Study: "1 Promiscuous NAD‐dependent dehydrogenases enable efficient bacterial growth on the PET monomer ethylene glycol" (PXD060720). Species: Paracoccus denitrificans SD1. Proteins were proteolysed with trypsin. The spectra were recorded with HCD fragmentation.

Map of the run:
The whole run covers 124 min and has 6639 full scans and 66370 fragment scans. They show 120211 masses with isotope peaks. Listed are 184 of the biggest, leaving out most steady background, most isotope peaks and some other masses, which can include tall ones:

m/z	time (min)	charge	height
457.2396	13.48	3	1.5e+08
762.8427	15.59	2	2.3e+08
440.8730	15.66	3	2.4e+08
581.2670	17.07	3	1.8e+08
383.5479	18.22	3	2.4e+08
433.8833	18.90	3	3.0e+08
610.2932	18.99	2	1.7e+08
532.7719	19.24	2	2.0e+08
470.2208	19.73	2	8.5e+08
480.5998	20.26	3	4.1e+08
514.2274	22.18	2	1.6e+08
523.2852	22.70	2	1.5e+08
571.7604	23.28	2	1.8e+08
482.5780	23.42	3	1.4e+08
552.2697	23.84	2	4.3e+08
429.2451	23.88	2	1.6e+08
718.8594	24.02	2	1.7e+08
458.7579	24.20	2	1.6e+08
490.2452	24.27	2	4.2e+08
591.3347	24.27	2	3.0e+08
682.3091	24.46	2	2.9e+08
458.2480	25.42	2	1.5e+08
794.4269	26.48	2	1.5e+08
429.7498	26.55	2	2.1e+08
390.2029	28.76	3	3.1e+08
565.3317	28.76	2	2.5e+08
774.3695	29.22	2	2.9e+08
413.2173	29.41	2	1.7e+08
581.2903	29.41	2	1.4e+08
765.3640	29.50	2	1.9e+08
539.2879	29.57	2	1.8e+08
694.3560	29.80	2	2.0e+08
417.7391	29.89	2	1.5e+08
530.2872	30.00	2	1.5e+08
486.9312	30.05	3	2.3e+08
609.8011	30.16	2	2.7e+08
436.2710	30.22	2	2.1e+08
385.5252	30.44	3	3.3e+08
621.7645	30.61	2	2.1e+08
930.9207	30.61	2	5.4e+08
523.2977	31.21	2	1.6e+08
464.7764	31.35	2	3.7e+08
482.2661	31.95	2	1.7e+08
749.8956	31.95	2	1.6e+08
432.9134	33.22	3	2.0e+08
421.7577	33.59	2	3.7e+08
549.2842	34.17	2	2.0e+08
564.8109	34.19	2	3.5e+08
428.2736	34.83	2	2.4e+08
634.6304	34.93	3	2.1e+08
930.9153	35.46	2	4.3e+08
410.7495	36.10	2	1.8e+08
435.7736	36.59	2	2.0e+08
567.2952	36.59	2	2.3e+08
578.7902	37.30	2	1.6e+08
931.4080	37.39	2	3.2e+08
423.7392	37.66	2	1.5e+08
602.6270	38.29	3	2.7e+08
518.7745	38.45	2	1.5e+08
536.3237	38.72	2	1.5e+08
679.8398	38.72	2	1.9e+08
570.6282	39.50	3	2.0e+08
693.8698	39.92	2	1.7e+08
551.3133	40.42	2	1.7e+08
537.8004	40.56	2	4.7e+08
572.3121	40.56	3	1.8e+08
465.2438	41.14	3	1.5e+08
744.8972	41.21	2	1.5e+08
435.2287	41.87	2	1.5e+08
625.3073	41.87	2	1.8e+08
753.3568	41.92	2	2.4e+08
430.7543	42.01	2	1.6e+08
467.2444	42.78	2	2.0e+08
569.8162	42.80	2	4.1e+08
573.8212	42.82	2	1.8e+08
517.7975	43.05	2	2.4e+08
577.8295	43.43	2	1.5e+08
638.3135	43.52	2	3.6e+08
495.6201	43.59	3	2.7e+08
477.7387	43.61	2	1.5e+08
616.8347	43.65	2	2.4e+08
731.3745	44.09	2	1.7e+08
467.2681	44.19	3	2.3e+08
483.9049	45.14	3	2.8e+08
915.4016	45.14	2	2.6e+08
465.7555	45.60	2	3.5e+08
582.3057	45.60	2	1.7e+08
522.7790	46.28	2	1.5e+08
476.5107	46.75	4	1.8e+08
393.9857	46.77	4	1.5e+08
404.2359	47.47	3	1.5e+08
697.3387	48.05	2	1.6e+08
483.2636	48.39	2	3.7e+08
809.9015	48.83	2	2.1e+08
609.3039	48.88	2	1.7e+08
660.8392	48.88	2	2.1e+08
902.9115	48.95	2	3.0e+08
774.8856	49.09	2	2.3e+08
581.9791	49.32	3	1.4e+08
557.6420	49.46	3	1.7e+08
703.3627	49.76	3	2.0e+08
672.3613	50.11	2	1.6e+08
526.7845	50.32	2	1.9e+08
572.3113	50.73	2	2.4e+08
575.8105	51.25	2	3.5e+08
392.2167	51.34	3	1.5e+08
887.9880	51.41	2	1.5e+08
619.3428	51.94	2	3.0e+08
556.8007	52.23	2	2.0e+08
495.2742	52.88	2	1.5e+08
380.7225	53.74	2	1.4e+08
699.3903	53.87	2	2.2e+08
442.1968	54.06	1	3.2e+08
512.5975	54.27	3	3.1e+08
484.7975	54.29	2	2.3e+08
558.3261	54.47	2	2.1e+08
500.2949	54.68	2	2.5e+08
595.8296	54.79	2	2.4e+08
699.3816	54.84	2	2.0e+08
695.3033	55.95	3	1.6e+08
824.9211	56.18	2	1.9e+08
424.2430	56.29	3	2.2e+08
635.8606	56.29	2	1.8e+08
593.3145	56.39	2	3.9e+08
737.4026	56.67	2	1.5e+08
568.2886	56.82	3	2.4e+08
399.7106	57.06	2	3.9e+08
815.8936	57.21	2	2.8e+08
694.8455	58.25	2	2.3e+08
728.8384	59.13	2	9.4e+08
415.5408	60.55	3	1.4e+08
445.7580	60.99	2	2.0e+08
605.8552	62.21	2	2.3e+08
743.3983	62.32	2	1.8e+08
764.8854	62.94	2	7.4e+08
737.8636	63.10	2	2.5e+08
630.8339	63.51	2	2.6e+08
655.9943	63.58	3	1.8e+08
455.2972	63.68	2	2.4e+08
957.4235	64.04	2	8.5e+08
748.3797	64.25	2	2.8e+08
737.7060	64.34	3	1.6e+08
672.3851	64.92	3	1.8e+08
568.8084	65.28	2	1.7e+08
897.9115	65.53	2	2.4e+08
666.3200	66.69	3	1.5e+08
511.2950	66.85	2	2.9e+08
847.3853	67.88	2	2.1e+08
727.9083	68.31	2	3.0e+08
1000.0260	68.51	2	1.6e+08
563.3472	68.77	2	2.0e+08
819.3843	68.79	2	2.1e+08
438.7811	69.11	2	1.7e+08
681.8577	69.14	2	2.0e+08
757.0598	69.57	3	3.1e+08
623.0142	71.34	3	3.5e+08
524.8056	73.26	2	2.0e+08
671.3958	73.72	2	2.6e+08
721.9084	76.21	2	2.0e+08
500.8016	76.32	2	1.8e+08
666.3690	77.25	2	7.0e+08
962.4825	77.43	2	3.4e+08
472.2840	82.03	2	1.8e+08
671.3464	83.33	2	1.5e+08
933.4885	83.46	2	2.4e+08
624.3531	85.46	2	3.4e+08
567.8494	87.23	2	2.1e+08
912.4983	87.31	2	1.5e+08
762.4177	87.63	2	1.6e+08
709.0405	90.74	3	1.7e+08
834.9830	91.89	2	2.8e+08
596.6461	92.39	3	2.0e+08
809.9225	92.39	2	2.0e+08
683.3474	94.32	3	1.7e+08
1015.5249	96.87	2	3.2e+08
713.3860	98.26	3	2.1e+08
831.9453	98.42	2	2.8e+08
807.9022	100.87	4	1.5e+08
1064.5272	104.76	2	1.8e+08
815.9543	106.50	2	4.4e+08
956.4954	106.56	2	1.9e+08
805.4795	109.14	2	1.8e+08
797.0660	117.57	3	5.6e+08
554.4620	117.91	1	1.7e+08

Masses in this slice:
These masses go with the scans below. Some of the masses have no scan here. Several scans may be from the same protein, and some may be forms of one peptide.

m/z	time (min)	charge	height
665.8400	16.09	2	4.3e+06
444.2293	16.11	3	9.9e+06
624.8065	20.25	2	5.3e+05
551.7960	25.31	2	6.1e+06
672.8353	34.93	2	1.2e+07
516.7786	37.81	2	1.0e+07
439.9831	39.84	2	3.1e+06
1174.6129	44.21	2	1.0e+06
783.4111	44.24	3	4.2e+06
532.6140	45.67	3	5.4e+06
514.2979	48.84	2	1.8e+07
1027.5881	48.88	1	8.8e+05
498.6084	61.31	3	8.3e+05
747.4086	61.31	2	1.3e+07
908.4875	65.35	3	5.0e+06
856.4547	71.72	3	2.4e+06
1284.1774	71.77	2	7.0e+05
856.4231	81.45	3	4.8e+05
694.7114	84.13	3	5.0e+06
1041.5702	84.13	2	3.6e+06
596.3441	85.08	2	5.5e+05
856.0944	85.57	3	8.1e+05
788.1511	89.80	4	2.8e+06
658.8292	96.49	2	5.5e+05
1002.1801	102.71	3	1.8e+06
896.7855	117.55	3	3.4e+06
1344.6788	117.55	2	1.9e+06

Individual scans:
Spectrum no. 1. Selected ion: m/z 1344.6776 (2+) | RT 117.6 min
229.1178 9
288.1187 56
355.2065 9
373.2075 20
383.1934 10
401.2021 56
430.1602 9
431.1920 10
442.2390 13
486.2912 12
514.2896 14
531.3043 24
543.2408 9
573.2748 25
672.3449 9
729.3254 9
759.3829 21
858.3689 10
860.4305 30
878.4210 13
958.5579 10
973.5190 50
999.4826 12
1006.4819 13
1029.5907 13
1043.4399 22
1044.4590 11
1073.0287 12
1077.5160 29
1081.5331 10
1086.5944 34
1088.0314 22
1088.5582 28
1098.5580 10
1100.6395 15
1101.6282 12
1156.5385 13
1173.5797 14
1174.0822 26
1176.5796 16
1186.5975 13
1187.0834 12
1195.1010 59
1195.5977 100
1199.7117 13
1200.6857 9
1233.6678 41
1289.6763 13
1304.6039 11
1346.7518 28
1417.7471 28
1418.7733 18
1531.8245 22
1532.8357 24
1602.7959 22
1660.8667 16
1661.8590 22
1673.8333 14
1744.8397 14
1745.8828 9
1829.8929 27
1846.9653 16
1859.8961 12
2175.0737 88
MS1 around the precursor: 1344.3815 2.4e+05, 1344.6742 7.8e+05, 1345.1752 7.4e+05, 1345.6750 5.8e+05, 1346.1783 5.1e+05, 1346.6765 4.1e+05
Assignments:
y(4)	531.3043
y(7)	878.4210
y(8)	1006.4819
y(9)	1077.5160
y(10)	1176.5796
y(11)	1289.6763
y(12)	1417.7471
y(14)	1602.7959
y(15)	1673.8333
y(17)	1859.8961
y(20)	2175.0737
y(20)^2	1088.0314
b(3)	288.1187
b(4)	401.2021
b(5)	514.2896
b(4)-18	383.1934
a(4)	373.2075
a(5)	486.2912
internal PAFD	431.1920
Interpretation: TADLIPAFDAAGQQLVAQMTDWGLR 99%
Protein: ABC-type transport auxiliary lipoprotein component domain-containing protein (Pden_2314, A1B4G1)

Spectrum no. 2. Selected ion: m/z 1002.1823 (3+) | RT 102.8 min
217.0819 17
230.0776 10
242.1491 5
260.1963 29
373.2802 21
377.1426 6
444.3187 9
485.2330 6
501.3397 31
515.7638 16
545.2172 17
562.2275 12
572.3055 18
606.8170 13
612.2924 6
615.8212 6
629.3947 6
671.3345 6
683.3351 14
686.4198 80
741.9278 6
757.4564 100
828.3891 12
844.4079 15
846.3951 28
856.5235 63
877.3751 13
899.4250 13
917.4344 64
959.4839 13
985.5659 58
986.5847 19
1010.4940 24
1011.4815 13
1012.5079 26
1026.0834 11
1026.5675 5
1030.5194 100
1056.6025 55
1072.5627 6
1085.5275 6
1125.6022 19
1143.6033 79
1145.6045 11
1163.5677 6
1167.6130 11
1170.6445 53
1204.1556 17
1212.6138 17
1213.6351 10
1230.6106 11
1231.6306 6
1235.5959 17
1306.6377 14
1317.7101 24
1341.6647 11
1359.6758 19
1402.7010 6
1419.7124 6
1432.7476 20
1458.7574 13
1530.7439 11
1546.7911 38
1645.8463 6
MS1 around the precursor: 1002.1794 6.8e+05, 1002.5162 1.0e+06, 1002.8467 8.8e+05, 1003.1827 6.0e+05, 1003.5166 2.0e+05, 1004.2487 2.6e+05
Assignments:
y(2)	260.1963
y(3)	373.2802
y(4)	444.3187
y(5)	501.3397
y(6)	629.3947
y(7)	686.4198
y(8)	757.4564
y(9)	856.5235
y(10)	985.5659
y(11)	1056.6025
y(12)	1170.6445
y(13)	1317.7101
y(14)	1432.7476
y(15)	1546.7911
y(16)	1645.8463
b(8)	683.3351
b(9)	846.3951
b(10)	917.4344
b(11)	1030.5194
b(12)	1143.6033
b(14)	1359.6758
b(15)	1458.7574
b(9)-18	828.3891
b(10)-18	899.4250
b(11)-18	1012.5079
b(12)-18	1125.6022
b(13)-18	1212.6138
b(14)-18	1341.6647
internal SE	217.0819
internal ND	230.0776
internal GAI	242.1491
internal NDF	377.1426
Interpretation: APLGTAGDYALISEVNDFNAEVAGQGAIIK 85%; or PALGTAGDYALISEVNDFNAEVAGQGAIIK 10%
Two adjacent residues could be the other way round.
Protein: ABC-type transport auxiliary lipoprotein component domain-containing protein (Pden_2314, A1B4G1)

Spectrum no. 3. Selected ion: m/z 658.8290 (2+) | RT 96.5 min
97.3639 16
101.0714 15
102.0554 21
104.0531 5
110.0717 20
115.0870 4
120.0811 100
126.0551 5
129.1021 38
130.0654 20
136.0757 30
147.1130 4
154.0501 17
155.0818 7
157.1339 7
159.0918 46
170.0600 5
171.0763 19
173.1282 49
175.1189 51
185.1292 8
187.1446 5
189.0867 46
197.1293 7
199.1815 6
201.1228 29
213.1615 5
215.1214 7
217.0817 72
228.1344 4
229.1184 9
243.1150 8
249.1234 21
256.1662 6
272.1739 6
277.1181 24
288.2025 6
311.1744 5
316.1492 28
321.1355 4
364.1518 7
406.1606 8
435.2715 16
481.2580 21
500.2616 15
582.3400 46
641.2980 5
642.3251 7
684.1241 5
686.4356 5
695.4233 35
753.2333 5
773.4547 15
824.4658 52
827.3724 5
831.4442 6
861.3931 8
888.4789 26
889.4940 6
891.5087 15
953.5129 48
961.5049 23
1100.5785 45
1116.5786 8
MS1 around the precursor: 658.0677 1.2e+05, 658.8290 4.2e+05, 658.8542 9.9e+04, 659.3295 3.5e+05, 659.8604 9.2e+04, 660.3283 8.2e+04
Assignments:
y(1)	175.1189
y(2)	288.2025
y(3)	435.2715
y(4)	582.3400
y(5)	695.4233
y(6)	824.4658
y(7)	953.5129
y(8)	1100.5785
b(2)	217.0817
b(3)	364.1518
a(2)	189.0867
internal EF-28	249.1234
internal EF	277.1181
internal EFE	406.1606
imm. E	102.0554
imm. F	120.0811
Interpretation: SEFEEIFFLR 99%
Protein: Transcriptional regulator, GntR family (Pden_3432, A1B7K9)

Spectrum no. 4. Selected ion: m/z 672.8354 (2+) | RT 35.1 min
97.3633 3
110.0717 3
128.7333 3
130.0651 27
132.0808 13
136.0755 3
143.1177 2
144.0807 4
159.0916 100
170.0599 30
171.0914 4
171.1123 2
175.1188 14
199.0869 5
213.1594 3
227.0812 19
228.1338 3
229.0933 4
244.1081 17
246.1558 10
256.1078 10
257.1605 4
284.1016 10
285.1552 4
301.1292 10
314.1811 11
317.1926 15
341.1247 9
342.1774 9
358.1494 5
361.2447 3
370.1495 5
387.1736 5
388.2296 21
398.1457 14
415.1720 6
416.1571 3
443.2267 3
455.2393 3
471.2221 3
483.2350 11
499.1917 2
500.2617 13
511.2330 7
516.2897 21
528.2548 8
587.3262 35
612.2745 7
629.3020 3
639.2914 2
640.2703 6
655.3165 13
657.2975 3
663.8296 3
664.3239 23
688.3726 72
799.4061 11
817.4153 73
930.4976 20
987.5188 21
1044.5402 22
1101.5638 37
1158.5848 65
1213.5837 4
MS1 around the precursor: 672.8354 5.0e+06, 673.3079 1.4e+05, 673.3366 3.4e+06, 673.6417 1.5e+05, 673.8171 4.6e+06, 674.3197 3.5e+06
Assignments:
y(1)	175.1188
y(2)	246.1558
y(3)	317.1926
y(4)	388.2296
y(5)	516.2897
y(6)	587.3262
y(7)	688.3726
y(8)	817.4153
y(9)	930.4976
y(10)	987.5188
y(11)	1044.5402
y(12)	1101.5638
y(13)	1158.5848
b(2)	244.1081
b(3)	301.1292
b(4)	358.1494
b(5)	415.1720
b(6)	528.2548
b(7)	657.2975
y(8)-18	799.4061
b(7)-18	639.2914
a(6)	500.2617
a(7)	629.3020
parent-18^2	663.8296
parent-17^2	664.3239
internal GL-28	143.1177
internal GL	171.1123
internal GGL	228.1338
internal GGGG	229.0933
internal GGGL	285.1552
internal AQAA	342.1774
imm. W	159.0916
Interpretation: WGGGGLETAQAAAR 99%
Protein: Peptidase M23B (Pden_2729, A1B5L9)

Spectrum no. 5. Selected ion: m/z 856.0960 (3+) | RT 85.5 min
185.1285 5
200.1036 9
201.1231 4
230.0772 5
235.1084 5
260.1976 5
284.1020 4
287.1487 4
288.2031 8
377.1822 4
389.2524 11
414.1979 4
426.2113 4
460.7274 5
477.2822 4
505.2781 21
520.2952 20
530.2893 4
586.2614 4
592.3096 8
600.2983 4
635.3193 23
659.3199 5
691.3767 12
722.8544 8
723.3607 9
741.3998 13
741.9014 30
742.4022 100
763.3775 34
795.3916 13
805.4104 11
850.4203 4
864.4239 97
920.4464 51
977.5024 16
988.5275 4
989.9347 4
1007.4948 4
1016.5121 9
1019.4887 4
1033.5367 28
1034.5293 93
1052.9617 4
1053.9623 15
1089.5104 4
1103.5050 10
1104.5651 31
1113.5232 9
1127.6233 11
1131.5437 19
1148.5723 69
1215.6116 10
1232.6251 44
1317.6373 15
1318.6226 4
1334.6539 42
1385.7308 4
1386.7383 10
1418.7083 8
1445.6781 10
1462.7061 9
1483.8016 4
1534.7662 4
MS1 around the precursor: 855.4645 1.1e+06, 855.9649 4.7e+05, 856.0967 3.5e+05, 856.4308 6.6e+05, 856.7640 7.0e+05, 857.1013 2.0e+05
Assignments:
y(2)	288.2031
y(3)	389.2524
y(4)	520.2952
y(5)	635.3193
y(6)	763.3775
y(7)	864.4239
y(8)	977.5024
y(9)	1034.5293
y(10)	1148.5723
y(11)	1334.6539
y(12)	1462.7061
b(4)	505.2781
b(5)	592.3096
b(6)	691.3767
b(8)	920.4464
b(8)^2	460.7274
b(9)	1033.5367
b(10)	1104.5651
b(11)	1232.6251
b(12)	1418.7083
b(14)^2	795.3916
b(19)^2	1089.5104
y(10)-17	1131.5437
y(11)-17	1317.6373
y(11)-17^2	659.3199
y(12)-17	1445.6781
y(12)-18^2	722.8544
b(9)-17	1016.5121
b(11)-17	1215.6116
a(4)	477.2822
parent-17^3	850.4203
internal LA	185.1285
internal AQ	200.1036
internal ND	230.0772
internal YNV	377.1822
internal NDLA	414.1979
y(12)-18^2 isotope	723.3607
Interpretation: KYNVSVNDLAQWNGLTQDMTLR 99%
Protein: Peptidase M23B (Pden_2729, A1B5L9)

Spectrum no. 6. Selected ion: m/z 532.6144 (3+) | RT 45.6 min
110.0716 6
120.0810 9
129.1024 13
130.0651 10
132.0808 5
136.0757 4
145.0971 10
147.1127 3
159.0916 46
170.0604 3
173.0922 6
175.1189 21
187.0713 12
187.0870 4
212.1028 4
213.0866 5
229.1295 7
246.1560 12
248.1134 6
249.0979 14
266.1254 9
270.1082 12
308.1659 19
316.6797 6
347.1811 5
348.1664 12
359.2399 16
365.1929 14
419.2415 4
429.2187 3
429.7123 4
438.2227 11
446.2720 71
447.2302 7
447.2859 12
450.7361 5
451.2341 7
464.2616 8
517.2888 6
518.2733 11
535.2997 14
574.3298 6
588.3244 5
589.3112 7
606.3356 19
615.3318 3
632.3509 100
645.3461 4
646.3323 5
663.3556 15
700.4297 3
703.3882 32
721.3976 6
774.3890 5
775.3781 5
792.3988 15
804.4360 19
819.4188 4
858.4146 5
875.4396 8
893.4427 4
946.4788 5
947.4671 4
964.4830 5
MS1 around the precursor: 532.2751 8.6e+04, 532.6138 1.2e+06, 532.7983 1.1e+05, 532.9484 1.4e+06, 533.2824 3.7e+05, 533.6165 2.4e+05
Assignments:
y(1)	175.1189
y(2)	246.1560
y(3)	359.2399
y(4)	446.2720
y(5)	632.3509
y(5)^2	316.6797
y(6)	703.3882
y(7)	804.4360
b(2)	266.1254
b(3)	365.1929
b(4)	464.2616
b(5)	535.2997
b(6)	606.3356
b(7)	663.3556
b(8)	792.3988
b(9)	893.4427
b(9)^2	447.2302
b(10)	964.4830
y(2)-17	229.1295
y(5)-17^2	308.1659
b(2)-18	248.1134
b(2)-17	249.0979
b(3)-18	347.1811
b(3)-17	348.1664
b(5)-18	517.2888
b(5)-17	518.2733
b(6)-18	588.3244
b(6)-17	589.3112
b(7)-18	645.3461
b(7)-17	646.3323
b(8)-18	774.3890
b(8)-17	775.3781
b(9)-18	875.4396
b(9)-18^2	438.2227
b(10)-18	946.4788
internal TA-28	145.0971
internal TA	173.0922
internal GE	187.0713
imm. H	110.0716
imm. W	159.0916
Interpretation: QHVVAAGETAWSIAR 99%
Protein: Peptidase M23B (Pden_2729, A1B5L9)

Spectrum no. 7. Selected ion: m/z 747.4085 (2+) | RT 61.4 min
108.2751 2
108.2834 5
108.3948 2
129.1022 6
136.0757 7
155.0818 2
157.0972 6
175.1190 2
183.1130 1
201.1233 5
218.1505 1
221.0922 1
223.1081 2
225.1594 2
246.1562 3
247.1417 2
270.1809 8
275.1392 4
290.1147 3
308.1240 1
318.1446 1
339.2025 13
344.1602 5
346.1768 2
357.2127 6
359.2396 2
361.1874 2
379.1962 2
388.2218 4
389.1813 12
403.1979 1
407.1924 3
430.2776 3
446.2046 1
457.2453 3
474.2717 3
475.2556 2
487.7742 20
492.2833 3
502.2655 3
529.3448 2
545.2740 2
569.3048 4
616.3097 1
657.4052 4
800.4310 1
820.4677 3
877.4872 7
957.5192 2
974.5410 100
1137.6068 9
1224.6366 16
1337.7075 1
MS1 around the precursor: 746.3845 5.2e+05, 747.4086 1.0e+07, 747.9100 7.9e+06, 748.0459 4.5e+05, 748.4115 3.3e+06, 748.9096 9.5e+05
Assignments:
y(1)	175.1190
y(2)	246.1562
y(3)	359.2396
y(4)	430.2776
y(5)	529.3448
y(6)	657.4052
y(7)	820.4677
y(8)	877.4872
y(9)	974.5410
y(9)^2	487.7742
y(10)	1137.6068
y(10)^2	569.3048
y(11)	1224.6366
b(2)	157.0972
b(3)	270.1809
b(4)	357.2127
y(9)-17	957.5192
b(4)-18	339.2025
b(5)-18	502.2655
a(2)	129.1022
internal PG	155.0818
internal IS-18	183.1130
internal IS	201.1233
internal GY	221.0922
internal YPG	318.1446
internal PGYQ	446.2046
internal PGYQV	545.2740
internal PGYQVA	616.3097
imm. Y	136.0757
Interpretation: GVISYPGYQVAIAR 99%
Protein: Peptidase M23B (Pden_2729, A1B5L9)

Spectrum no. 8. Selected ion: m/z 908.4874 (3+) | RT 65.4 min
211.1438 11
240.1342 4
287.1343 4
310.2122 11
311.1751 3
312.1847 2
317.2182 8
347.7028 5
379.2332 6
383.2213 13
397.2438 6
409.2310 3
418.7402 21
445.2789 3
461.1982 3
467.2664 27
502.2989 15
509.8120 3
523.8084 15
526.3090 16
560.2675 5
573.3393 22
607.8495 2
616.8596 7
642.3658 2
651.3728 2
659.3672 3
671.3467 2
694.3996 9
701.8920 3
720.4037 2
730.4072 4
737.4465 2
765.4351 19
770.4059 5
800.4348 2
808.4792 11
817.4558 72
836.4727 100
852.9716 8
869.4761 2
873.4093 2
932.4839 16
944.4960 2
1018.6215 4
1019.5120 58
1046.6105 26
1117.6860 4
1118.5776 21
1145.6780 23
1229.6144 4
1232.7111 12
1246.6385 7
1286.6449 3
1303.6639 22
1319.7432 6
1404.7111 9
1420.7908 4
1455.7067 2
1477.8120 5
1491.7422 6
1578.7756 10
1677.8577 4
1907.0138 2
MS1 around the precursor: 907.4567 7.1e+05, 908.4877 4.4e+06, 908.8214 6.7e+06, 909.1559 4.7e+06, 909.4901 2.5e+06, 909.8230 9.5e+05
Assignments:
y(3)	317.2182
y(4)	445.2789
y(5)	502.2989
y(6)	573.3393
y(7)	720.4037
y(8)	817.4558
y(8)^2	409.2310
y(9)	932.4839
y(10)	1019.5120
y(11)	1118.5776
y(12)	1246.6385
y(13)	1303.6639
y(14)	1404.7111
y(15)	1491.7422
y(16)	1578.7756
y(17)	1677.8577
y(19)^2	944.4960
b(6)	526.3090
b(7)^2	312.1847
b(8)	694.3996
b(8)^2	347.7028
b(9)	765.4351
b(9)^2	383.2213
b(10)	836.4727
b(10)^2	418.7402
b(11)^2	467.2664
b(12)	1046.6105
b(12)^2	523.8084
b(13)	1145.6780
b(14)	1232.7111
b(14)^2	616.8596
b(15)	1319.7432
b(16)	1420.7908
b(17)	1477.8120
b(19)^2	852.9716
b(21)	1907.0138
y(8)-17	800.4348
y(12)-17	1229.6144
y(13)-17	1286.6449
b(14)-18^2	607.8495
b(15)-18^2	651.3728
b(16)-18^2	701.8920
b(17)-18^2	730.4072
a(9)	737.4465
a(10)	808.4792
a(12)	1018.6215
a(13)	1117.6860
internal PI	211.1438
internal APA	240.1342
internal TGQ	287.1343
internal PIV	310.2122
internal PIVS	397.2438
Interpretation: RVAAGAPAAAPIVSSTGQVSDPFAGQGIK 99%
Protein: Peptidase M23B (Pden_2729, A1B5L9)

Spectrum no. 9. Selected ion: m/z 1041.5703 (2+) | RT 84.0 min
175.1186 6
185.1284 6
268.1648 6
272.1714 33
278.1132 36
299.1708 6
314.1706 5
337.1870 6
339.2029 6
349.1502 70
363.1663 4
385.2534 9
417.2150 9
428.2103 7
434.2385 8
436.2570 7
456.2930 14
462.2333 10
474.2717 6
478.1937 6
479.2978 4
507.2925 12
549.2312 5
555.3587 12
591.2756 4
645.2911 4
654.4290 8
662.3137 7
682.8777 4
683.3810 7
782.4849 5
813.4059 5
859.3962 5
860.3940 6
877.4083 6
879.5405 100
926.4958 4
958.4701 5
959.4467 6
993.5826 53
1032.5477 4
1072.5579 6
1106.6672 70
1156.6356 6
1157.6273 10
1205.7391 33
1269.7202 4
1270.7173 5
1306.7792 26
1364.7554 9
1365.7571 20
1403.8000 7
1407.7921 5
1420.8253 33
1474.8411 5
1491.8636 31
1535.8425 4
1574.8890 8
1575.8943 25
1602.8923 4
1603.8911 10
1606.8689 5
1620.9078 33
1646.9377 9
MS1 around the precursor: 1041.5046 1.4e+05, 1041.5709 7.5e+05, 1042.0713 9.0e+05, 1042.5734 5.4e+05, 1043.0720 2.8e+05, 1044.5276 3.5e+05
Assignments:
y(1)	175.1186
y(2)	272.1714
y(3)	385.2534
y(4)	456.2930
y(5)	555.3587
y(6)	654.4290
y(8)	782.4849
y(9)	879.5405
y(10)	993.5826
y(11)	1106.6672
y(12)	1205.7391
y(13)	1306.7792
y(14)	1420.8253
y(15)	1491.8636
y(16)	1620.9078
b(2)	278.1132
b(3)	349.1502
b(4)	462.2333
b(5)	591.2756
b(6)	662.3137
b(8)	877.4083
y(14)-17	1403.8000
y(15)-17	1474.8411
y(16)-18	1602.8923
y(16)-17	1603.8911
b(6)-17	645.2911
b(8)-18	859.3962
b(9)-18	958.4701
b(9)-17	959.4467
a(4)	434.2385
internal AI	185.1284
internal NAI	299.1708
internal AIE	314.1706
internal NAIE	428.2103
Interpretation: YNAIEANTVLNPGAVVALPR 99%
Protein: Peptidase M23B (Pden_2729, A1B5L9)

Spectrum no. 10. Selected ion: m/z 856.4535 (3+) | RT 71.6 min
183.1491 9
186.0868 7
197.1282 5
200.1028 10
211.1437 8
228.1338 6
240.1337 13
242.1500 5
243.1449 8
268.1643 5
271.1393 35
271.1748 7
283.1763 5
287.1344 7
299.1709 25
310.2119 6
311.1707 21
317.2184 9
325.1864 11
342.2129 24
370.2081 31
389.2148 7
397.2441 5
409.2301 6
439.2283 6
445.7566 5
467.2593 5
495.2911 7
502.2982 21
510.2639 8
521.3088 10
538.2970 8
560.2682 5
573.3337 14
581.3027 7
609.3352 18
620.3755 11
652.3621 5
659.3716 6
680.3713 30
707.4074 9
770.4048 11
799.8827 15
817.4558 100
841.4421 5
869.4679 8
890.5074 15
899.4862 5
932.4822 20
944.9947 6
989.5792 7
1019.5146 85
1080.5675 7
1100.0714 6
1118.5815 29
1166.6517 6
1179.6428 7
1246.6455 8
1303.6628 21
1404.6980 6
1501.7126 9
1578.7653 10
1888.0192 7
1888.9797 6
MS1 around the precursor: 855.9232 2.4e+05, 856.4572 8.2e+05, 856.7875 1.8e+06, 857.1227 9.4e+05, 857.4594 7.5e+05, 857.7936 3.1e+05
Compared with scan 8, the neutral mass is about 156.10 Da lighter. Recurring here: scan 8's y(8)^2, y(9), y(10), y(11), y(12), y(13), y(14) and y(16). Moved by the same mass: scan 8's b(6) to 370.2081 (b(5) here), b(8) to 538.2970 (b(7) here), b(9) to 609.3352 (b(8) here), b(10) to 680.3713 (b(9) here), b(12) to 890.5074 (b(11) here).
Assignments:
y(3)	317.2184
y(5)	502.2982
y(6)	573.3337
y(8)	817.4558
y(8)^2	409.2301
y(9)	932.4822
y(10)	1019.5146
y(10)^2	510.2639
y(11)	1118.5815
y(12)	1246.6455
y(13)	1303.6628
y(14)	1404.6980
y(16)	1578.7653
b(3)	242.1500
b(4)	299.1709
b(5)	370.2081
b(6)	467.2593
b(7)	538.2970
b(8)	609.3352
b(9)	680.3713
b(11)	890.5074
b(12)	989.5792
a(4)	271.1748
a(5)	342.2129
internal PI-28	183.1491
internal GQ	186.0868
internal AAG	200.1028
internal PI	211.1437
internal QV	228.1338
internal APA	240.1337
internal AAGA	271.1393
internal TGQ	287.1344
internal PIV	310.2119
internal APAA	311.1707
internal PIVS	397.2441
internal PAAAPI	521.3088
Interpretation: VAAGAPAAAPIVSSTGQVSDPFAGQGIK 99%
Protein: Peptidase M23B (Pden_2729, A1B5L9)

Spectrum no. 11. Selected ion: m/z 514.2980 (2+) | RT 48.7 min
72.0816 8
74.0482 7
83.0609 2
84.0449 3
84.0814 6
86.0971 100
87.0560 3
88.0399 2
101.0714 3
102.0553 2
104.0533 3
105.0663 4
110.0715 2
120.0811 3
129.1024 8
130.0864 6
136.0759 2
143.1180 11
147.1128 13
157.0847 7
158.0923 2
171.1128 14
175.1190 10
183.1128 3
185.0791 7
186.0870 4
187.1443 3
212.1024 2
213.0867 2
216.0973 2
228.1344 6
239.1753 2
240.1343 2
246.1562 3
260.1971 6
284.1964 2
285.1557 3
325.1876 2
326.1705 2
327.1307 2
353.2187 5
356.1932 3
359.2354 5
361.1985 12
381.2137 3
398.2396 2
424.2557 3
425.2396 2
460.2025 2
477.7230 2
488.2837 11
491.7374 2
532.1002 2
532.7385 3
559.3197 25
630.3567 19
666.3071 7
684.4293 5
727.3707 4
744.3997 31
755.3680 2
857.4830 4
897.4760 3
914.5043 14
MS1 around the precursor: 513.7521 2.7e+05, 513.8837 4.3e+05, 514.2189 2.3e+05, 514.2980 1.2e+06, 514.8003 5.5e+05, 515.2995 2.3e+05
Assignments:
y(1)	175.1190
y(2)	246.1562
y(4)	488.2837
y(5)	559.3197
y(6)	630.3567
y(7)	744.3997
y(8)	857.4830
y(9)	914.5043
b(2)	171.1128
b(3)	284.1964
b(4)	398.2396
y(1)-17	158.0923
y(7)-17	727.3707
y(9)-17	897.4760
b(4)-17	381.2137
a(2)	143.1180
internal NA	186.0870
internal LN	228.1344
internal GLN	285.1557
internal GLNA	356.1932
imm. E-18	84.0449
imm. L/I	86.0971
imm. N	87.0560
imm. E	102.0553
Interpretation: LGLNAAELAR 99%
Protein: Peptidase M23B (Pden_2729, A1B5L9)

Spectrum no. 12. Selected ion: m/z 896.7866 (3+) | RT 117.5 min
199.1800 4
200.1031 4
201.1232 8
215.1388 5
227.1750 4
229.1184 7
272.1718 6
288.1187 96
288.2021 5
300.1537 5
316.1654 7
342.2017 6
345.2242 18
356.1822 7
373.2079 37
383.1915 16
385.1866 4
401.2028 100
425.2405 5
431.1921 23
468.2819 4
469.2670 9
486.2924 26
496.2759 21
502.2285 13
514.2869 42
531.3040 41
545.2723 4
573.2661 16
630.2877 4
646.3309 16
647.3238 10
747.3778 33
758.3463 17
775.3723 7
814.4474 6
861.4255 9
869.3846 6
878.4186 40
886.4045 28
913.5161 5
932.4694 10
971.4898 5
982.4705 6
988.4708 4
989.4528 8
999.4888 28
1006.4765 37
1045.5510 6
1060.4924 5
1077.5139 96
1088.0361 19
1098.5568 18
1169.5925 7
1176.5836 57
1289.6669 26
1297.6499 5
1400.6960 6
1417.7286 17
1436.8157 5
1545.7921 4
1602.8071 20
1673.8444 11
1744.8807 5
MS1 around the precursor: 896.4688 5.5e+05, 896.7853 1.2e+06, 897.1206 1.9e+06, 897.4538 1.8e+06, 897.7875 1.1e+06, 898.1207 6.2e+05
Same neutral mass as scan 1, in a different charge state and at about the same time. Recurring here: scan 1's y(8), y(9), y(10), y(11), y(12), y(14), y(15) and y(20)^2.
Assignments:
y(2)	288.2021
y(3)	345.2242
y(4)	531.3040
y(5)	646.3309
y(6)	747.3778
y(7)	878.4186
y(8)	1006.4765
y(9)	1077.5139
y(10)	1176.5836
y(11)	1289.6669
y(12)	1417.7286
y(13)	1545.7921
y(14)	1602.8071
y(15)	1673.8444
y(16)	1744.8807
y(20)^2	1088.0361
b(3)	288.1187
b(4)	401.2028
b(5)	514.2869
y(8)-18	988.4708
y(8)-17	989.4528
y(9)-17	1060.4924
y(12)-17	1400.6960
b(4)-18	383.1915
b(5)-18	496.2759
a(4)	373.2079
a(5)	486.2924
internal LI-28	199.1800
internal AQ	200.1031
internal DL-28	201.1232
internal LI	227.1750
internal DL	229.1184
internal ADL	300.1537
internal PAF	316.1654
internal DLI	342.2017
internal PAFD	431.1921
internal PAFDA	502.2285
internal PAFDAA	573.2661
Interpretation: TADLIPAFDAAGQQLVAQMTDWGLR 99%
Protein: ABC-type transport auxiliary lipoprotein component domain-containing protein (Pden_2314, A1B4G1)

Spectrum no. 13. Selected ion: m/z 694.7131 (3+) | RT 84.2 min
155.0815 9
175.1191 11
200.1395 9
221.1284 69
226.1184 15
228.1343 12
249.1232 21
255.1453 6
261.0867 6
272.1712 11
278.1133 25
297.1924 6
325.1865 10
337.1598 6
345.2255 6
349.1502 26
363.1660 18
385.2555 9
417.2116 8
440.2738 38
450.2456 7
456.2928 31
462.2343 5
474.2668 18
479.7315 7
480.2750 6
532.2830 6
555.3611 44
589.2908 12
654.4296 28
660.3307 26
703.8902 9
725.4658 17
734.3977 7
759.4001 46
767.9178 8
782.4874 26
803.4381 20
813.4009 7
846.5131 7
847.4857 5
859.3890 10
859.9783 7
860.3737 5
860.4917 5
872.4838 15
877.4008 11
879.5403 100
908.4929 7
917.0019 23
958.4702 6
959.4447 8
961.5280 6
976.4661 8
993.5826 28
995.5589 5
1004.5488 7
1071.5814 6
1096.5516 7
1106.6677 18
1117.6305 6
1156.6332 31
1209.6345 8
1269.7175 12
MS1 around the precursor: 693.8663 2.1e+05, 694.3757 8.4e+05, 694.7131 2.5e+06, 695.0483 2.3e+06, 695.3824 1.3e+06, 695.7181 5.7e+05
The same neutral mass as scan 9, in a different charge state and at about the same time. The peaks in common include that scan's y(3), y(4), y(5), y(6), y(8), y(9), y(10) and y(11).
Assignments:
y(1)	175.1191
y(2)	272.1712
y(3)	385.2555
y(4)	456.2928
y(5)	555.3611
y(6)	654.4296
y(7)	725.4658
y(8)	782.4874
y(9)	879.5403
y(9)^2	440.2738
y(10)	993.5826
y(11)	1106.6677
b(2)	278.1133
b(3)	349.1502
b(4)	462.2343
b(8)	877.4008
b(9)	976.4661
y(2)-17	255.1453
b(2)-17	261.0867
b(8)-18	859.3890
b(8)-17	860.3737
b(9)-18	958.4702
b(9)-17	959.4447
internal PG	155.0815
internal LN-28	200.1395
internal PGA	226.1184
internal LN	228.1343
internal LNP	325.1865
Interpretation: YNAIEANTVLNPGAVVALPR 99%
Protein: Peptidase M23B (Pden_2729, A1B5L9)
Probable second peptide in the scan: TFNIAGAHIGNLIVADEGLR (3+, m/z 694.37): b(2) 249.1232, y(3) 345.2255, b(3) 363.1660, y(4) 474.2668, y(5) 589.2908, y(6) 660.3307, y(7) 759.4001, y(8) 872.4838, b(11) 1096.5516, y(11) 1156.6332, b(12) 1209.6345, y(12) 1269.7175

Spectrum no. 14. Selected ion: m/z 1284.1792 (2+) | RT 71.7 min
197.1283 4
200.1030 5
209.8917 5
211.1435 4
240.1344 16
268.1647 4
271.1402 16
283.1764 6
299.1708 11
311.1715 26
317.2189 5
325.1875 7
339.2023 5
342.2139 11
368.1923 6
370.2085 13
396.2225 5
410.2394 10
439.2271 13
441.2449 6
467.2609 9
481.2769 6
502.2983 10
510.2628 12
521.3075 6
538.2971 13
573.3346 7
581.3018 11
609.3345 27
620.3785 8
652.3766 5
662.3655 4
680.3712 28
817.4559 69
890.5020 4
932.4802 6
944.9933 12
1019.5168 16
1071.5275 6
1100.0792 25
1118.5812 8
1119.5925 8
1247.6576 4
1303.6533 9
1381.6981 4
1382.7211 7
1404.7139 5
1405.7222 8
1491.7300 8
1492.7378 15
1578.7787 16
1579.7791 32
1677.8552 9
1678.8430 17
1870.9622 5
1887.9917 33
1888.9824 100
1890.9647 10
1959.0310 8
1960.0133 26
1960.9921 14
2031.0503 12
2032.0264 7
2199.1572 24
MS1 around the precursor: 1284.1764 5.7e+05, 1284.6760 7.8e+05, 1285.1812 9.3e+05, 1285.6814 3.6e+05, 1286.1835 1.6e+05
The same neutral mass as scan 10, at another charge and at about the same time. The peaks in common include that scan's y(6), y(8), y(9), y(10), y(11), y(13), y(14) and y(16).
Assignments:
y(3)	317.2189
y(5)	502.2983
y(6)	573.3346
y(8)	817.4559
y(9)	932.4802
y(10)	1019.5168
y(11)	1118.5812
y(13)	1303.6533
y(14)	1404.7139
y(15)	1491.7300
y(16)	1578.7787
y(17)	1677.8552
y(19)	1887.9917
y(20)	1959.0310
b(4)	299.1708
b(5)	370.2085
b(6)	467.2609
b(7)	538.2971
b(8)	609.3345
b(9)	680.3712
b(11)	890.5020
y(19)-17	1870.9622
b(9)-18	662.3655
a(5)	342.2139
a(9)	652.3766
internal AAG	200.1030
internal APA	240.1344
internal AAGA	271.1402
internal APAA	311.1715
internal PAAAPI	521.3075
y(11) isotope	1119.5925
y(14) isotope	1405.7222
y(15) isotope	1492.7378
Interpretation: VAAGAPAAAPIVSSTGQVSDPFAGQGIK 99%
Protein: Peptidase M23B (Pden_2729, A1B5L9)

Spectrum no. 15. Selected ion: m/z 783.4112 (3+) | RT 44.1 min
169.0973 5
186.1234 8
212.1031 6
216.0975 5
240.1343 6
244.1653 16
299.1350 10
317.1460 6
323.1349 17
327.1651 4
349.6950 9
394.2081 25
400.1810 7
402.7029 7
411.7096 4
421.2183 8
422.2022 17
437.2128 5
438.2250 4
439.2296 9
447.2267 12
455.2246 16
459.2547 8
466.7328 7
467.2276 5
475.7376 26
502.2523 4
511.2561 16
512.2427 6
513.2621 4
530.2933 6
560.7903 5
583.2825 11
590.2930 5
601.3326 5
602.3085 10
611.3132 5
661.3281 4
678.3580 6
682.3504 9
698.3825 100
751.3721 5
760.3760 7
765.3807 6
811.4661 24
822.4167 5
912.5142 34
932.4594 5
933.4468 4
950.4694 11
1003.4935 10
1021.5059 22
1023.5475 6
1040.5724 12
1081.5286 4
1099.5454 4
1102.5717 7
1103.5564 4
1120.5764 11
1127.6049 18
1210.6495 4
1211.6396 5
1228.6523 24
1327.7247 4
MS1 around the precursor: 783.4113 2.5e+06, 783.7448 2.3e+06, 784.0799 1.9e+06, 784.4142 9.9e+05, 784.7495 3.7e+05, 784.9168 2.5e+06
Assignments:
y(2)	244.1653
y(4)	459.2547
y(5)	530.2933
y(6)	601.3326
y(7)	698.3825
y(7)^2	349.6950
y(8)	811.4661
y(9)	912.5142
y(10)	1040.5724
y(11)	1127.6049
y(12)	1228.6523
y(13)	1327.7247
b(4)	439.2296
b(7)	678.3580
b(9)	822.4167
b(11)	950.4694
b(12)	1021.5059
b(13)	1120.5764
y(5)-17	513.2621
y(10)-17	1023.5475
y(12)-18	1210.6495
b(3)-17	323.1349
b(4)-18	421.2183
b(4)-17	422.2022
b(6)-17	590.2930
b(7)-17	661.3281
b(11)-18	932.4594
b(11)-17	933.4468
b(12)-18	1003.4935
b(13)-18	1102.5717
b(13)-17	1103.5564
internal PA	169.0973
internal PN	212.1031
internal SQ	216.0975
internal PAA	240.1343
internal TSQ-18	299.1350
internal TSQ	317.1460
internal PAAS	327.1651
internal PAASQ	455.2246
Interpretation: QPNVPAASGAGAVTSQTLPAASQPK 99%
Protein: Peptidase M23B (Pden_2729, A1B5L9)

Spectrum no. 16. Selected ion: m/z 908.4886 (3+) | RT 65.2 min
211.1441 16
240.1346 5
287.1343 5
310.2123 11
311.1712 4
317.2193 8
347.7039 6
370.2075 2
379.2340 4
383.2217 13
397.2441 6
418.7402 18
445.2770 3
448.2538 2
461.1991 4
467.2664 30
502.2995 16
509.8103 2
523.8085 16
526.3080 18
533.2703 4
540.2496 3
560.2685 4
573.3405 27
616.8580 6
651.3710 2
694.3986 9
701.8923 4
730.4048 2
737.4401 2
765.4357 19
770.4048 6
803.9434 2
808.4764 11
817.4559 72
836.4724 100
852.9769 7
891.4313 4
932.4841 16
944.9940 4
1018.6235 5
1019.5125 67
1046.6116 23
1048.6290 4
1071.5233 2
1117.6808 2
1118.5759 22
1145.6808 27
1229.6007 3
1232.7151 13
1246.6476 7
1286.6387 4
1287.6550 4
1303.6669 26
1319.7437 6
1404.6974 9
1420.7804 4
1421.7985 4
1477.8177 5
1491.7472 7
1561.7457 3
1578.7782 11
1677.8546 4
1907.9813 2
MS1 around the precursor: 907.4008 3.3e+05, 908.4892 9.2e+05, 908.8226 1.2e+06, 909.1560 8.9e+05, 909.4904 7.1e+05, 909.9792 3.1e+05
Same precursor as scan 8 and at about the same time. Shared peaks include scan 8's y(10), y(11), y(12), y(13), y(14), y(15), y(16) and y(17).
Assignments:
y(3)	317.2193
y(4)	445.2770
y(5)	502.2995
y(6)	573.3405
y(8)	817.4559
y(9)	932.4841
y(10)	1019.5125
y(11)	1118.5759
y(12)	1246.6476
y(13)	1303.6669
y(14)	1404.6974
y(15)	1491.7472
y(16)	1578.7782
y(17)	1677.8546
b(6)	526.3080
b(8)	694.3986
b(8)^2	347.7039
b(9)	765.4357
b(9)^2	383.2217
b(10)	836.4724
b(10)^2	418.7402
b(11)^2	467.2664
b(12)	1046.6116
b(12)^2	523.8085
b(13)	1145.6808
b(14)	1232.7151
b(14)^2	616.8580
b(15)	1319.7437
b(16)	1420.7804
b(17)	1477.8177
b(19)^2	852.9769
y(13)-17	1286.6387
y(16)-17	1561.7457
b(15)-18^2	651.3710
b(16)-18^2	701.8923
b(17)-18^2	730.4048
b(21)-18^2	944.9940
a(9)	737.4401
a(10)	808.4764
a(13)	1117.6808
internal PI	211.1441
internal APA	240.1346
internal TGQ	287.1343
internal PIV	310.2123
internal APAA	311.1712
internal PIVS	397.2441
Interpretation: RVAAGAPAAAPIVSSTGQVSDPFAGQGIK 99%
Protein: Peptidase M23B (Pden_2729, A1B5L9)

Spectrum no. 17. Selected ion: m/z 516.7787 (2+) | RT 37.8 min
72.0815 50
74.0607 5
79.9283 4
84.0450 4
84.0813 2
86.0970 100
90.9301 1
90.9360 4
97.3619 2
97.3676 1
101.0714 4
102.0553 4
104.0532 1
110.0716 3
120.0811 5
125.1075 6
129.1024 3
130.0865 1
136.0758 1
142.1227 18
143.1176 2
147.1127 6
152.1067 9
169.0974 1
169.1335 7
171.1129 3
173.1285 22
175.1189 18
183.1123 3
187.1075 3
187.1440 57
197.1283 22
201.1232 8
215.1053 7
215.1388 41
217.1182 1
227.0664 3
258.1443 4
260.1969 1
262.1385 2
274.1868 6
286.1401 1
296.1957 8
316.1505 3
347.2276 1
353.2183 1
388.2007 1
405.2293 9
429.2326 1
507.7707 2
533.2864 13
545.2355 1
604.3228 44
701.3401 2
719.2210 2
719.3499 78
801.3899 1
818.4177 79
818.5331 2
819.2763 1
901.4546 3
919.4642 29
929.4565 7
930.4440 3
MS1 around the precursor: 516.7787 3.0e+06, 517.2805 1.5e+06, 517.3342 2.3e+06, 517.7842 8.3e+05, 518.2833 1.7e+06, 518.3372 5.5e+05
Assignments:
y(1)	175.1189
y(2)	274.1868
y(3)	405.2293
y(4)	533.2864
y(5)	604.3228
y(6)	719.3499
y(7)	818.4177
y(8)	919.4642
b(2)	215.1388
b(4)	429.2326
y(3)-17	388.2007
y(6)-18	701.3401
y(7)-17	801.3899
y(8)-18	901.4546
b(2)-18	197.1283
b(3)-18	296.1957
a(2)	187.1440
parent-18^2	507.7707
internal TV-28	173.1285
internal TV-18	183.1123
internal TV	201.1232
internal VDA	286.1401
internal TVD	316.1505
imm. V	72.0815
imm. T	74.0607
imm. Q-17	84.0450
imm. L/I	86.0970
imm. Q	101.0714
imm. M	104.0532
Interpretation: LTVDAQMVR 99%
Protein: ABC-type transport auxiliary lipoprotein component domain-containing protein (Pden_2314, A1B4G1)

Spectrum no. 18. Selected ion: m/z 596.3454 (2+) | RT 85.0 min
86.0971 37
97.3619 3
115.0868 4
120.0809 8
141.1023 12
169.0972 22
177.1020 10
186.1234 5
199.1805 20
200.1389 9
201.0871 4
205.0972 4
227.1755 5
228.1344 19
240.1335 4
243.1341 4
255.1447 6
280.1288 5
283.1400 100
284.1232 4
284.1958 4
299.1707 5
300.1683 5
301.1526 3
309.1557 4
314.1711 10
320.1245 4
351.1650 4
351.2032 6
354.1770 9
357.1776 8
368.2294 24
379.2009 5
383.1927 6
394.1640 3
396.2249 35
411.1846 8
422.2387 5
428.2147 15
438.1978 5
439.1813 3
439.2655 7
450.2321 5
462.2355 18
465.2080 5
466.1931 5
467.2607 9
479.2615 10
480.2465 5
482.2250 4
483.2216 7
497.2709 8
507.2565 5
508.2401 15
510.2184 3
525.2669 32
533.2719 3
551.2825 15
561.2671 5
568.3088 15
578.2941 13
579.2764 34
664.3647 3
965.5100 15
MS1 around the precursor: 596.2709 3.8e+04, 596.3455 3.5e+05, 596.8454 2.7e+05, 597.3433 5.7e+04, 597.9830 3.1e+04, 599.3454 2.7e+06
Assignments:
y(6)	664.3647
y(9)	965.5100
b(2)	227.1755
b(3)	284.1958
a(2)	199.1805
imm. L/I	86.0971
imm. F	120.0809
Interpretation: IIGMIFEGALK 90%
Protein: Transcriptional regulator, GntR family (Pden_3432, A1B7K9)

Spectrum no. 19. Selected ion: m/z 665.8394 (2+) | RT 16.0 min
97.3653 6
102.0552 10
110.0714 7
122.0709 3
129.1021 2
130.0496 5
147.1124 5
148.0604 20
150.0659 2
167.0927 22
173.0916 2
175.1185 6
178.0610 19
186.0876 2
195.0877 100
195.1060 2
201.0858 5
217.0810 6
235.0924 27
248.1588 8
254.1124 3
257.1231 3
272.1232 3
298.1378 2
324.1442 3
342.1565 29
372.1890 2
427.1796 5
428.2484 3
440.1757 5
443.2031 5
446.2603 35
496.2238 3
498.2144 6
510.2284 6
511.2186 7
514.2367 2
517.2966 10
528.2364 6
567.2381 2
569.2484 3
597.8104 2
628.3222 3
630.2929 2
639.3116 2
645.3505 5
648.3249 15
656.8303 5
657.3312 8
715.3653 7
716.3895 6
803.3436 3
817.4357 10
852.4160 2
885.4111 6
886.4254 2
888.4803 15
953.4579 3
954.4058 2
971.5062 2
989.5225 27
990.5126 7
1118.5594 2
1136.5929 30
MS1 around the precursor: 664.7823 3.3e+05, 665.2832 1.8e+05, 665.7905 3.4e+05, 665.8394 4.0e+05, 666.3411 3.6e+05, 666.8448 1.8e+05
Assignments:
y(1)	147.1124
y(2)	248.1588
y(4)	446.2603
y(5)	517.2966
y(6)	645.3505
y(7)	716.3895
y(8)	817.4357
y(9)	888.4803
y(10)	989.5225
y(11)	1136.5929
b(2)	195.0877
b(3)	342.1565
b(4)	443.2031
b(5)	514.2367
b(9)	885.4111
y(1)-18	129.1021
y(4)-18	428.2484
y(6)-17	628.3222
y(10)-18	971.5062
b(3)-18	324.1442
b(5)-18	496.2238
a(2)	167.0927
parent-18^2	656.8303
parent-17^2	657.3312
internal TA	173.0916
internal ATAQ	372.1890
imm. H	110.0714
Interpretation: GHFTATAQAPTTK 99%
Protein: ABC-type transport auxiliary lipoprotein component domain-containing protein (Pden_2314, A1B4G1)

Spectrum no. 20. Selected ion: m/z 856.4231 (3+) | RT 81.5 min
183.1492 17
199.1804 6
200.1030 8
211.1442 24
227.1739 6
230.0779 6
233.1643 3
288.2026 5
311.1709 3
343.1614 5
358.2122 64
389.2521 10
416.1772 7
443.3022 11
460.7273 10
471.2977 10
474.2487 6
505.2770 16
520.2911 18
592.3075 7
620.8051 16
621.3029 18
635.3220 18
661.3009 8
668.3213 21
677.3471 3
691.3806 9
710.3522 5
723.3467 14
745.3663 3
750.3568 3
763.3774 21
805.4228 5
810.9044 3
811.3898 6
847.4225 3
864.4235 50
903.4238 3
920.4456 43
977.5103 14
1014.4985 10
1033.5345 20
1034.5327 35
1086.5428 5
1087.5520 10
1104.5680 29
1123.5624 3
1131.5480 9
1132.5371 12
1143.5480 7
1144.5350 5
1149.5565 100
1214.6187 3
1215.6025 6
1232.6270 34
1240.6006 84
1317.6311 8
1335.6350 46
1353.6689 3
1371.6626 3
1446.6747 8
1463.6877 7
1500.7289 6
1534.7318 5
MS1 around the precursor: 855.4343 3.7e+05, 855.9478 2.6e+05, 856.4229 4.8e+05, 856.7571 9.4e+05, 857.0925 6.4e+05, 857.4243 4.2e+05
Compared with scan 5, this peptide measures about 0.98 Da heavier. The peaks in common include scan 5's y(2), y(3), y(4), y(5), y(6), y(7), y(8) and y(9). Moved by the same mass: scan 5's y(10) to 1149.5565, y(11) to 1335.6350, y(12) to 1463.6877.
Assignments:
y(2)	288.2026
y(3)	389.2521
y(4)	520.2911
y(5)	635.3220
y(6)	763.3774
y(7)	864.4235
y(8)	977.5103
y(9)	1034.5327
y(10)	1149.5565
y(11)	1335.6350
y(11)^2	668.3213
y(12)	1463.6877
y(13)	1534.7318
b(4)	505.2770
b(5)	592.3075
b(6)	691.3806
b(7)	805.4228
b(8)	920.4456
b(8)^2	460.7273
b(9)	1033.5345
b(10)	1104.5680
b(11)	1232.6270
y(6)-18	745.3663
y(10)-18	1131.5480
y(10)-17	1132.5371
y(11)-18	1317.6311
y(12)-17	1446.6747
y(12)-18^2	723.3467
b(8)-17	903.4238
b(10)-17	1087.5520
b(11)-18	1214.6187
b(11)-17	1215.6025
internal AQ	200.1030
internal ND	230.0779
internal NDL	343.1614
internal SVND	416.1772
Interpretation: KYNVSVNDLAQWN(+0.98)GLTQDMTLR 99%
Protein: Peptidase M23B (Pden_2729, A1B5L9)

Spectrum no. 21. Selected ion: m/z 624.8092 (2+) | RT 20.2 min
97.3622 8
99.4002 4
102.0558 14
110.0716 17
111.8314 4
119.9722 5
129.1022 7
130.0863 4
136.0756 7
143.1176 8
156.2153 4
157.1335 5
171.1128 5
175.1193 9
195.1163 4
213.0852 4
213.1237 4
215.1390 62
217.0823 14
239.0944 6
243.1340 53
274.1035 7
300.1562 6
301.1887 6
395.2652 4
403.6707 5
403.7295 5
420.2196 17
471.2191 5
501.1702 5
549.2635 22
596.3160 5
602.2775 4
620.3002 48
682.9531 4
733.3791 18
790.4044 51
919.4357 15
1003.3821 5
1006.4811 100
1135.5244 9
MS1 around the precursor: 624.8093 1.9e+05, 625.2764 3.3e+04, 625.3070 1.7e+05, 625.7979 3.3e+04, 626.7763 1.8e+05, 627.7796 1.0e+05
Assignments:
y(1)	175.1193
y(4)	420.2196
y(5)	549.2635
y(6)	620.3002
y(7)	733.3791
y(8)	790.4044
y(10)	1006.4811
y(11)	1135.5244
b(2)	243.1340
a(2)	215.1390
internal GL-28	143.1176
internal GL	171.1128
internal ES	217.0823
internal SEG	274.1035
internal EGL	300.1562
imm. E	102.0558
Interpretation: IESEGLAETSGR 99%
Protein: Transcriptional regulator, GntR family (Pden_3432, A1B7K9)

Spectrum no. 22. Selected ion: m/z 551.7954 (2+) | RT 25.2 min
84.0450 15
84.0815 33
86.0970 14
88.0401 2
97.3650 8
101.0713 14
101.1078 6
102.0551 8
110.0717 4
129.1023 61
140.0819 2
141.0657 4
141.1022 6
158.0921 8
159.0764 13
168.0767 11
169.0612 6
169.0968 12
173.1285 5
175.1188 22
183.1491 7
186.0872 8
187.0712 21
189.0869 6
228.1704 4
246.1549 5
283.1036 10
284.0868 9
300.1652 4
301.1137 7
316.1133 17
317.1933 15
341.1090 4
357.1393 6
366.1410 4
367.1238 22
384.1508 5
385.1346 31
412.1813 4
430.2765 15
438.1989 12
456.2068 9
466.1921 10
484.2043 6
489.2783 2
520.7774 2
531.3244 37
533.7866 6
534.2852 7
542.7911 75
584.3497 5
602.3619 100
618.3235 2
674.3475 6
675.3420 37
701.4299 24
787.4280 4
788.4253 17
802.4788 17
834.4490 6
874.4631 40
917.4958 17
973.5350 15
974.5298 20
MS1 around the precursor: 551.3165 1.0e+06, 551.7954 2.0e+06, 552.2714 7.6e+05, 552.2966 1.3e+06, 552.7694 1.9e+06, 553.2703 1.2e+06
Assignments:
y(1)	175.1188
y(2)	246.1549
y(3)	317.1933
y(4)	430.2765
y(5)	531.3244
y(6)	602.3619
y(7)	701.4299
y(8)	802.4788
y(9)	917.4958
y(10)	974.5298
b(2)	186.0872
b(3)	301.1137
y(3)-17	300.1652
y(6)-18	584.3497
b(2)-18	168.0767
b(2)-17	169.0612
b(3)-18	283.1036
b(3)-17	284.0868
b(4)-18	384.1508
b(4)-17	385.1346
b(5)-17	484.2043
a(1)	101.0713
a(2)	158.0921
parent-18^2	542.7911
imm. Q-17	84.0450
imm. L/I	86.0970
imm. D	88.0401
Interpretation: QGDTVATIAAR 99%
Protein: Peptidase M23B (Pden_2729, A1B5L9)
Probable second peptide in the scan: DAEIGENSIR (2+, m/z 552.27): b(2) 187.0712, b(3) 316.1133, y(4) 489.2783, y(5) 618.3235, y(6) 675.3420, y(7) 788.4253

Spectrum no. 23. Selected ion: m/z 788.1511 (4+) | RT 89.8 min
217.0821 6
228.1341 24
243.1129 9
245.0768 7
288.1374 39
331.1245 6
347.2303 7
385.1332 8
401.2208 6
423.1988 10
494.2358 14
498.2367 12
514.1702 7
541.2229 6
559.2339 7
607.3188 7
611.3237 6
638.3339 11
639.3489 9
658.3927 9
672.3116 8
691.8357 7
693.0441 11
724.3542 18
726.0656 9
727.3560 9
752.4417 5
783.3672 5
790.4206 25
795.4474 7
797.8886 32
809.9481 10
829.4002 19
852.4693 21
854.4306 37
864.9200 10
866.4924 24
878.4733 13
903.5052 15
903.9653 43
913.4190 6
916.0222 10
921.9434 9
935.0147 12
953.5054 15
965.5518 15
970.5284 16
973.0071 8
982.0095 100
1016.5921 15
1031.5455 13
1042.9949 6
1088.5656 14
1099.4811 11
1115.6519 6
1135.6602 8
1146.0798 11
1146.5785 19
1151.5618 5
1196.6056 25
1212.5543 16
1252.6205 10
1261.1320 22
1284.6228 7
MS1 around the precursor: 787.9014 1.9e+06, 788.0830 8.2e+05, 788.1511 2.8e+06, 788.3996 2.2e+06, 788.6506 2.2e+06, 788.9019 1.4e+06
Assignments: no ion series assigned
Interpretation: unassigned

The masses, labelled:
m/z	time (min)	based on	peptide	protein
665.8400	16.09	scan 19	GHFTATAQAPTTK	ABC-type transport auxiliary lipoprotein component domain-containing protein (A1B4G1)
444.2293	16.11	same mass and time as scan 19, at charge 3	GHFTATAQAPTTK	ABC-type transport auxiliary lipoprotein component domain-containing protein (A1B4G1)
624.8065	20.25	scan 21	IESEGLAETSGR	Transcriptional regulator, GntR family (A1B7K9)
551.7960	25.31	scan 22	QGDTVATIAAR	Peptidase M23B (A1B5L9)
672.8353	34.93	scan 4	WGGGGLETAQAAAR	Peptidase M23B (A1B5L9)
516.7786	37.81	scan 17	LTVDAQMVR	ABC-type transport auxiliary lipoprotein component domain-containing protein (A1B4G1)
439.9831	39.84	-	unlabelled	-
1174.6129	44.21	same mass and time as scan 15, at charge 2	QPNVPAASGAGAVTSQTLPAASQPK	Peptidase M23B (A1B5L9)
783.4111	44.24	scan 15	QPNVPAASGAGAVTSQTLPAASQPK	Peptidase M23B (A1B5L9)
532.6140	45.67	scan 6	QHVVAAGETAWSIAR	Peptidase M23B (A1B5L9)
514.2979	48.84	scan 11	LGLNAAELAR	Peptidase M23B (A1B5L9)
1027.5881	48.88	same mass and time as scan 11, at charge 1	LGLNAAELAR	Peptidase M23B (A1B5L9)
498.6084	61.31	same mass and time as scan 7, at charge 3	GVISYPGYQVAIAR	Peptidase M23B (A1B5L9)
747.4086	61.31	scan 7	GVISYPGYQVAIAR	Peptidase M23B (A1B5L9)
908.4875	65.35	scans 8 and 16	RVAAGAPAAAPIVSSTGQVSDPFAGQGIK	Peptidase M23B (A1B5L9)
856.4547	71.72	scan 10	VAAGAPAAAPIVSSTGQVSDPFAGQGIK	Peptidase M23B (A1B5L9)
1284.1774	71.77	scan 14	VAAGAPAAAPIVSSTGQVSDPFAGQGIK	Peptidase M23B (A1B5L9)
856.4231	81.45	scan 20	KYNVSVNDLAQWN(+0.98)GLTQDMTLR	Peptidase M23B (A1B5L9)
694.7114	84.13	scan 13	YNAIEANTVLNPGAVVALPR	Peptidase M23B (A1B5L9)
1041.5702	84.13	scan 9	YNAIEANTVLNPGAVVALPR	Peptidase M23B (A1B5L9)
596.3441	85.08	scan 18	IIGMIFEGALK	Transcriptional regulator, GntR family (A1B7K9)
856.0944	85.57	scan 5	KYNVSVNDLAQWNGLTQDMTLR	Peptidase M23B (A1B5L9)
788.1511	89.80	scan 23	unlabelled	-
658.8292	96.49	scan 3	SEFEEIFFLR	Transcriptional regulator, GntR family (A1B7K9)
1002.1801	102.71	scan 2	APLGTAGDYALISEVNDFNAEVAGQGAIIK	ABC-type transport auxiliary lipoprotein component domain-containing protein (A1B4G1)
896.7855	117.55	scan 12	TADLIPAFDAAGQQLVAQMTDWGLR	ABC-type transport auxiliary lipoprotein component domain-containing protein (A1B4G1)
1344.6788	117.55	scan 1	TADLIPAFDAAGQQLVAQMTDWGLR	ABC-type transport auxiliary lipoprotein component domain-containing protein (A1B4G1)

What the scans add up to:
- Scans 1, 2, 12, 17 and 19: 4 peptides of ABC-type transport auxiliary lipoprotein component domain-containing protein (Pden_2314, A1B4G1). These scans cover residues 113-151 and 161-198 of its 208 residues.
- Scans 3, 18 and 21: 3 peptides of Transcriptional regulator, GntR family (Pden_3432, A1B7K9). These scans cover residues 15-25, 53-64 and 74-83 of its 216 residues.
- Scans 4, 5, 6, 7, 8, 9, 10, 11, 13, 14, 15, 16, 20 and 22: 10 peptides of Peptidase M23B (Pden_2729, A1B5L9). These scans cover residues 38-51 and 62-207 of its 389 residues.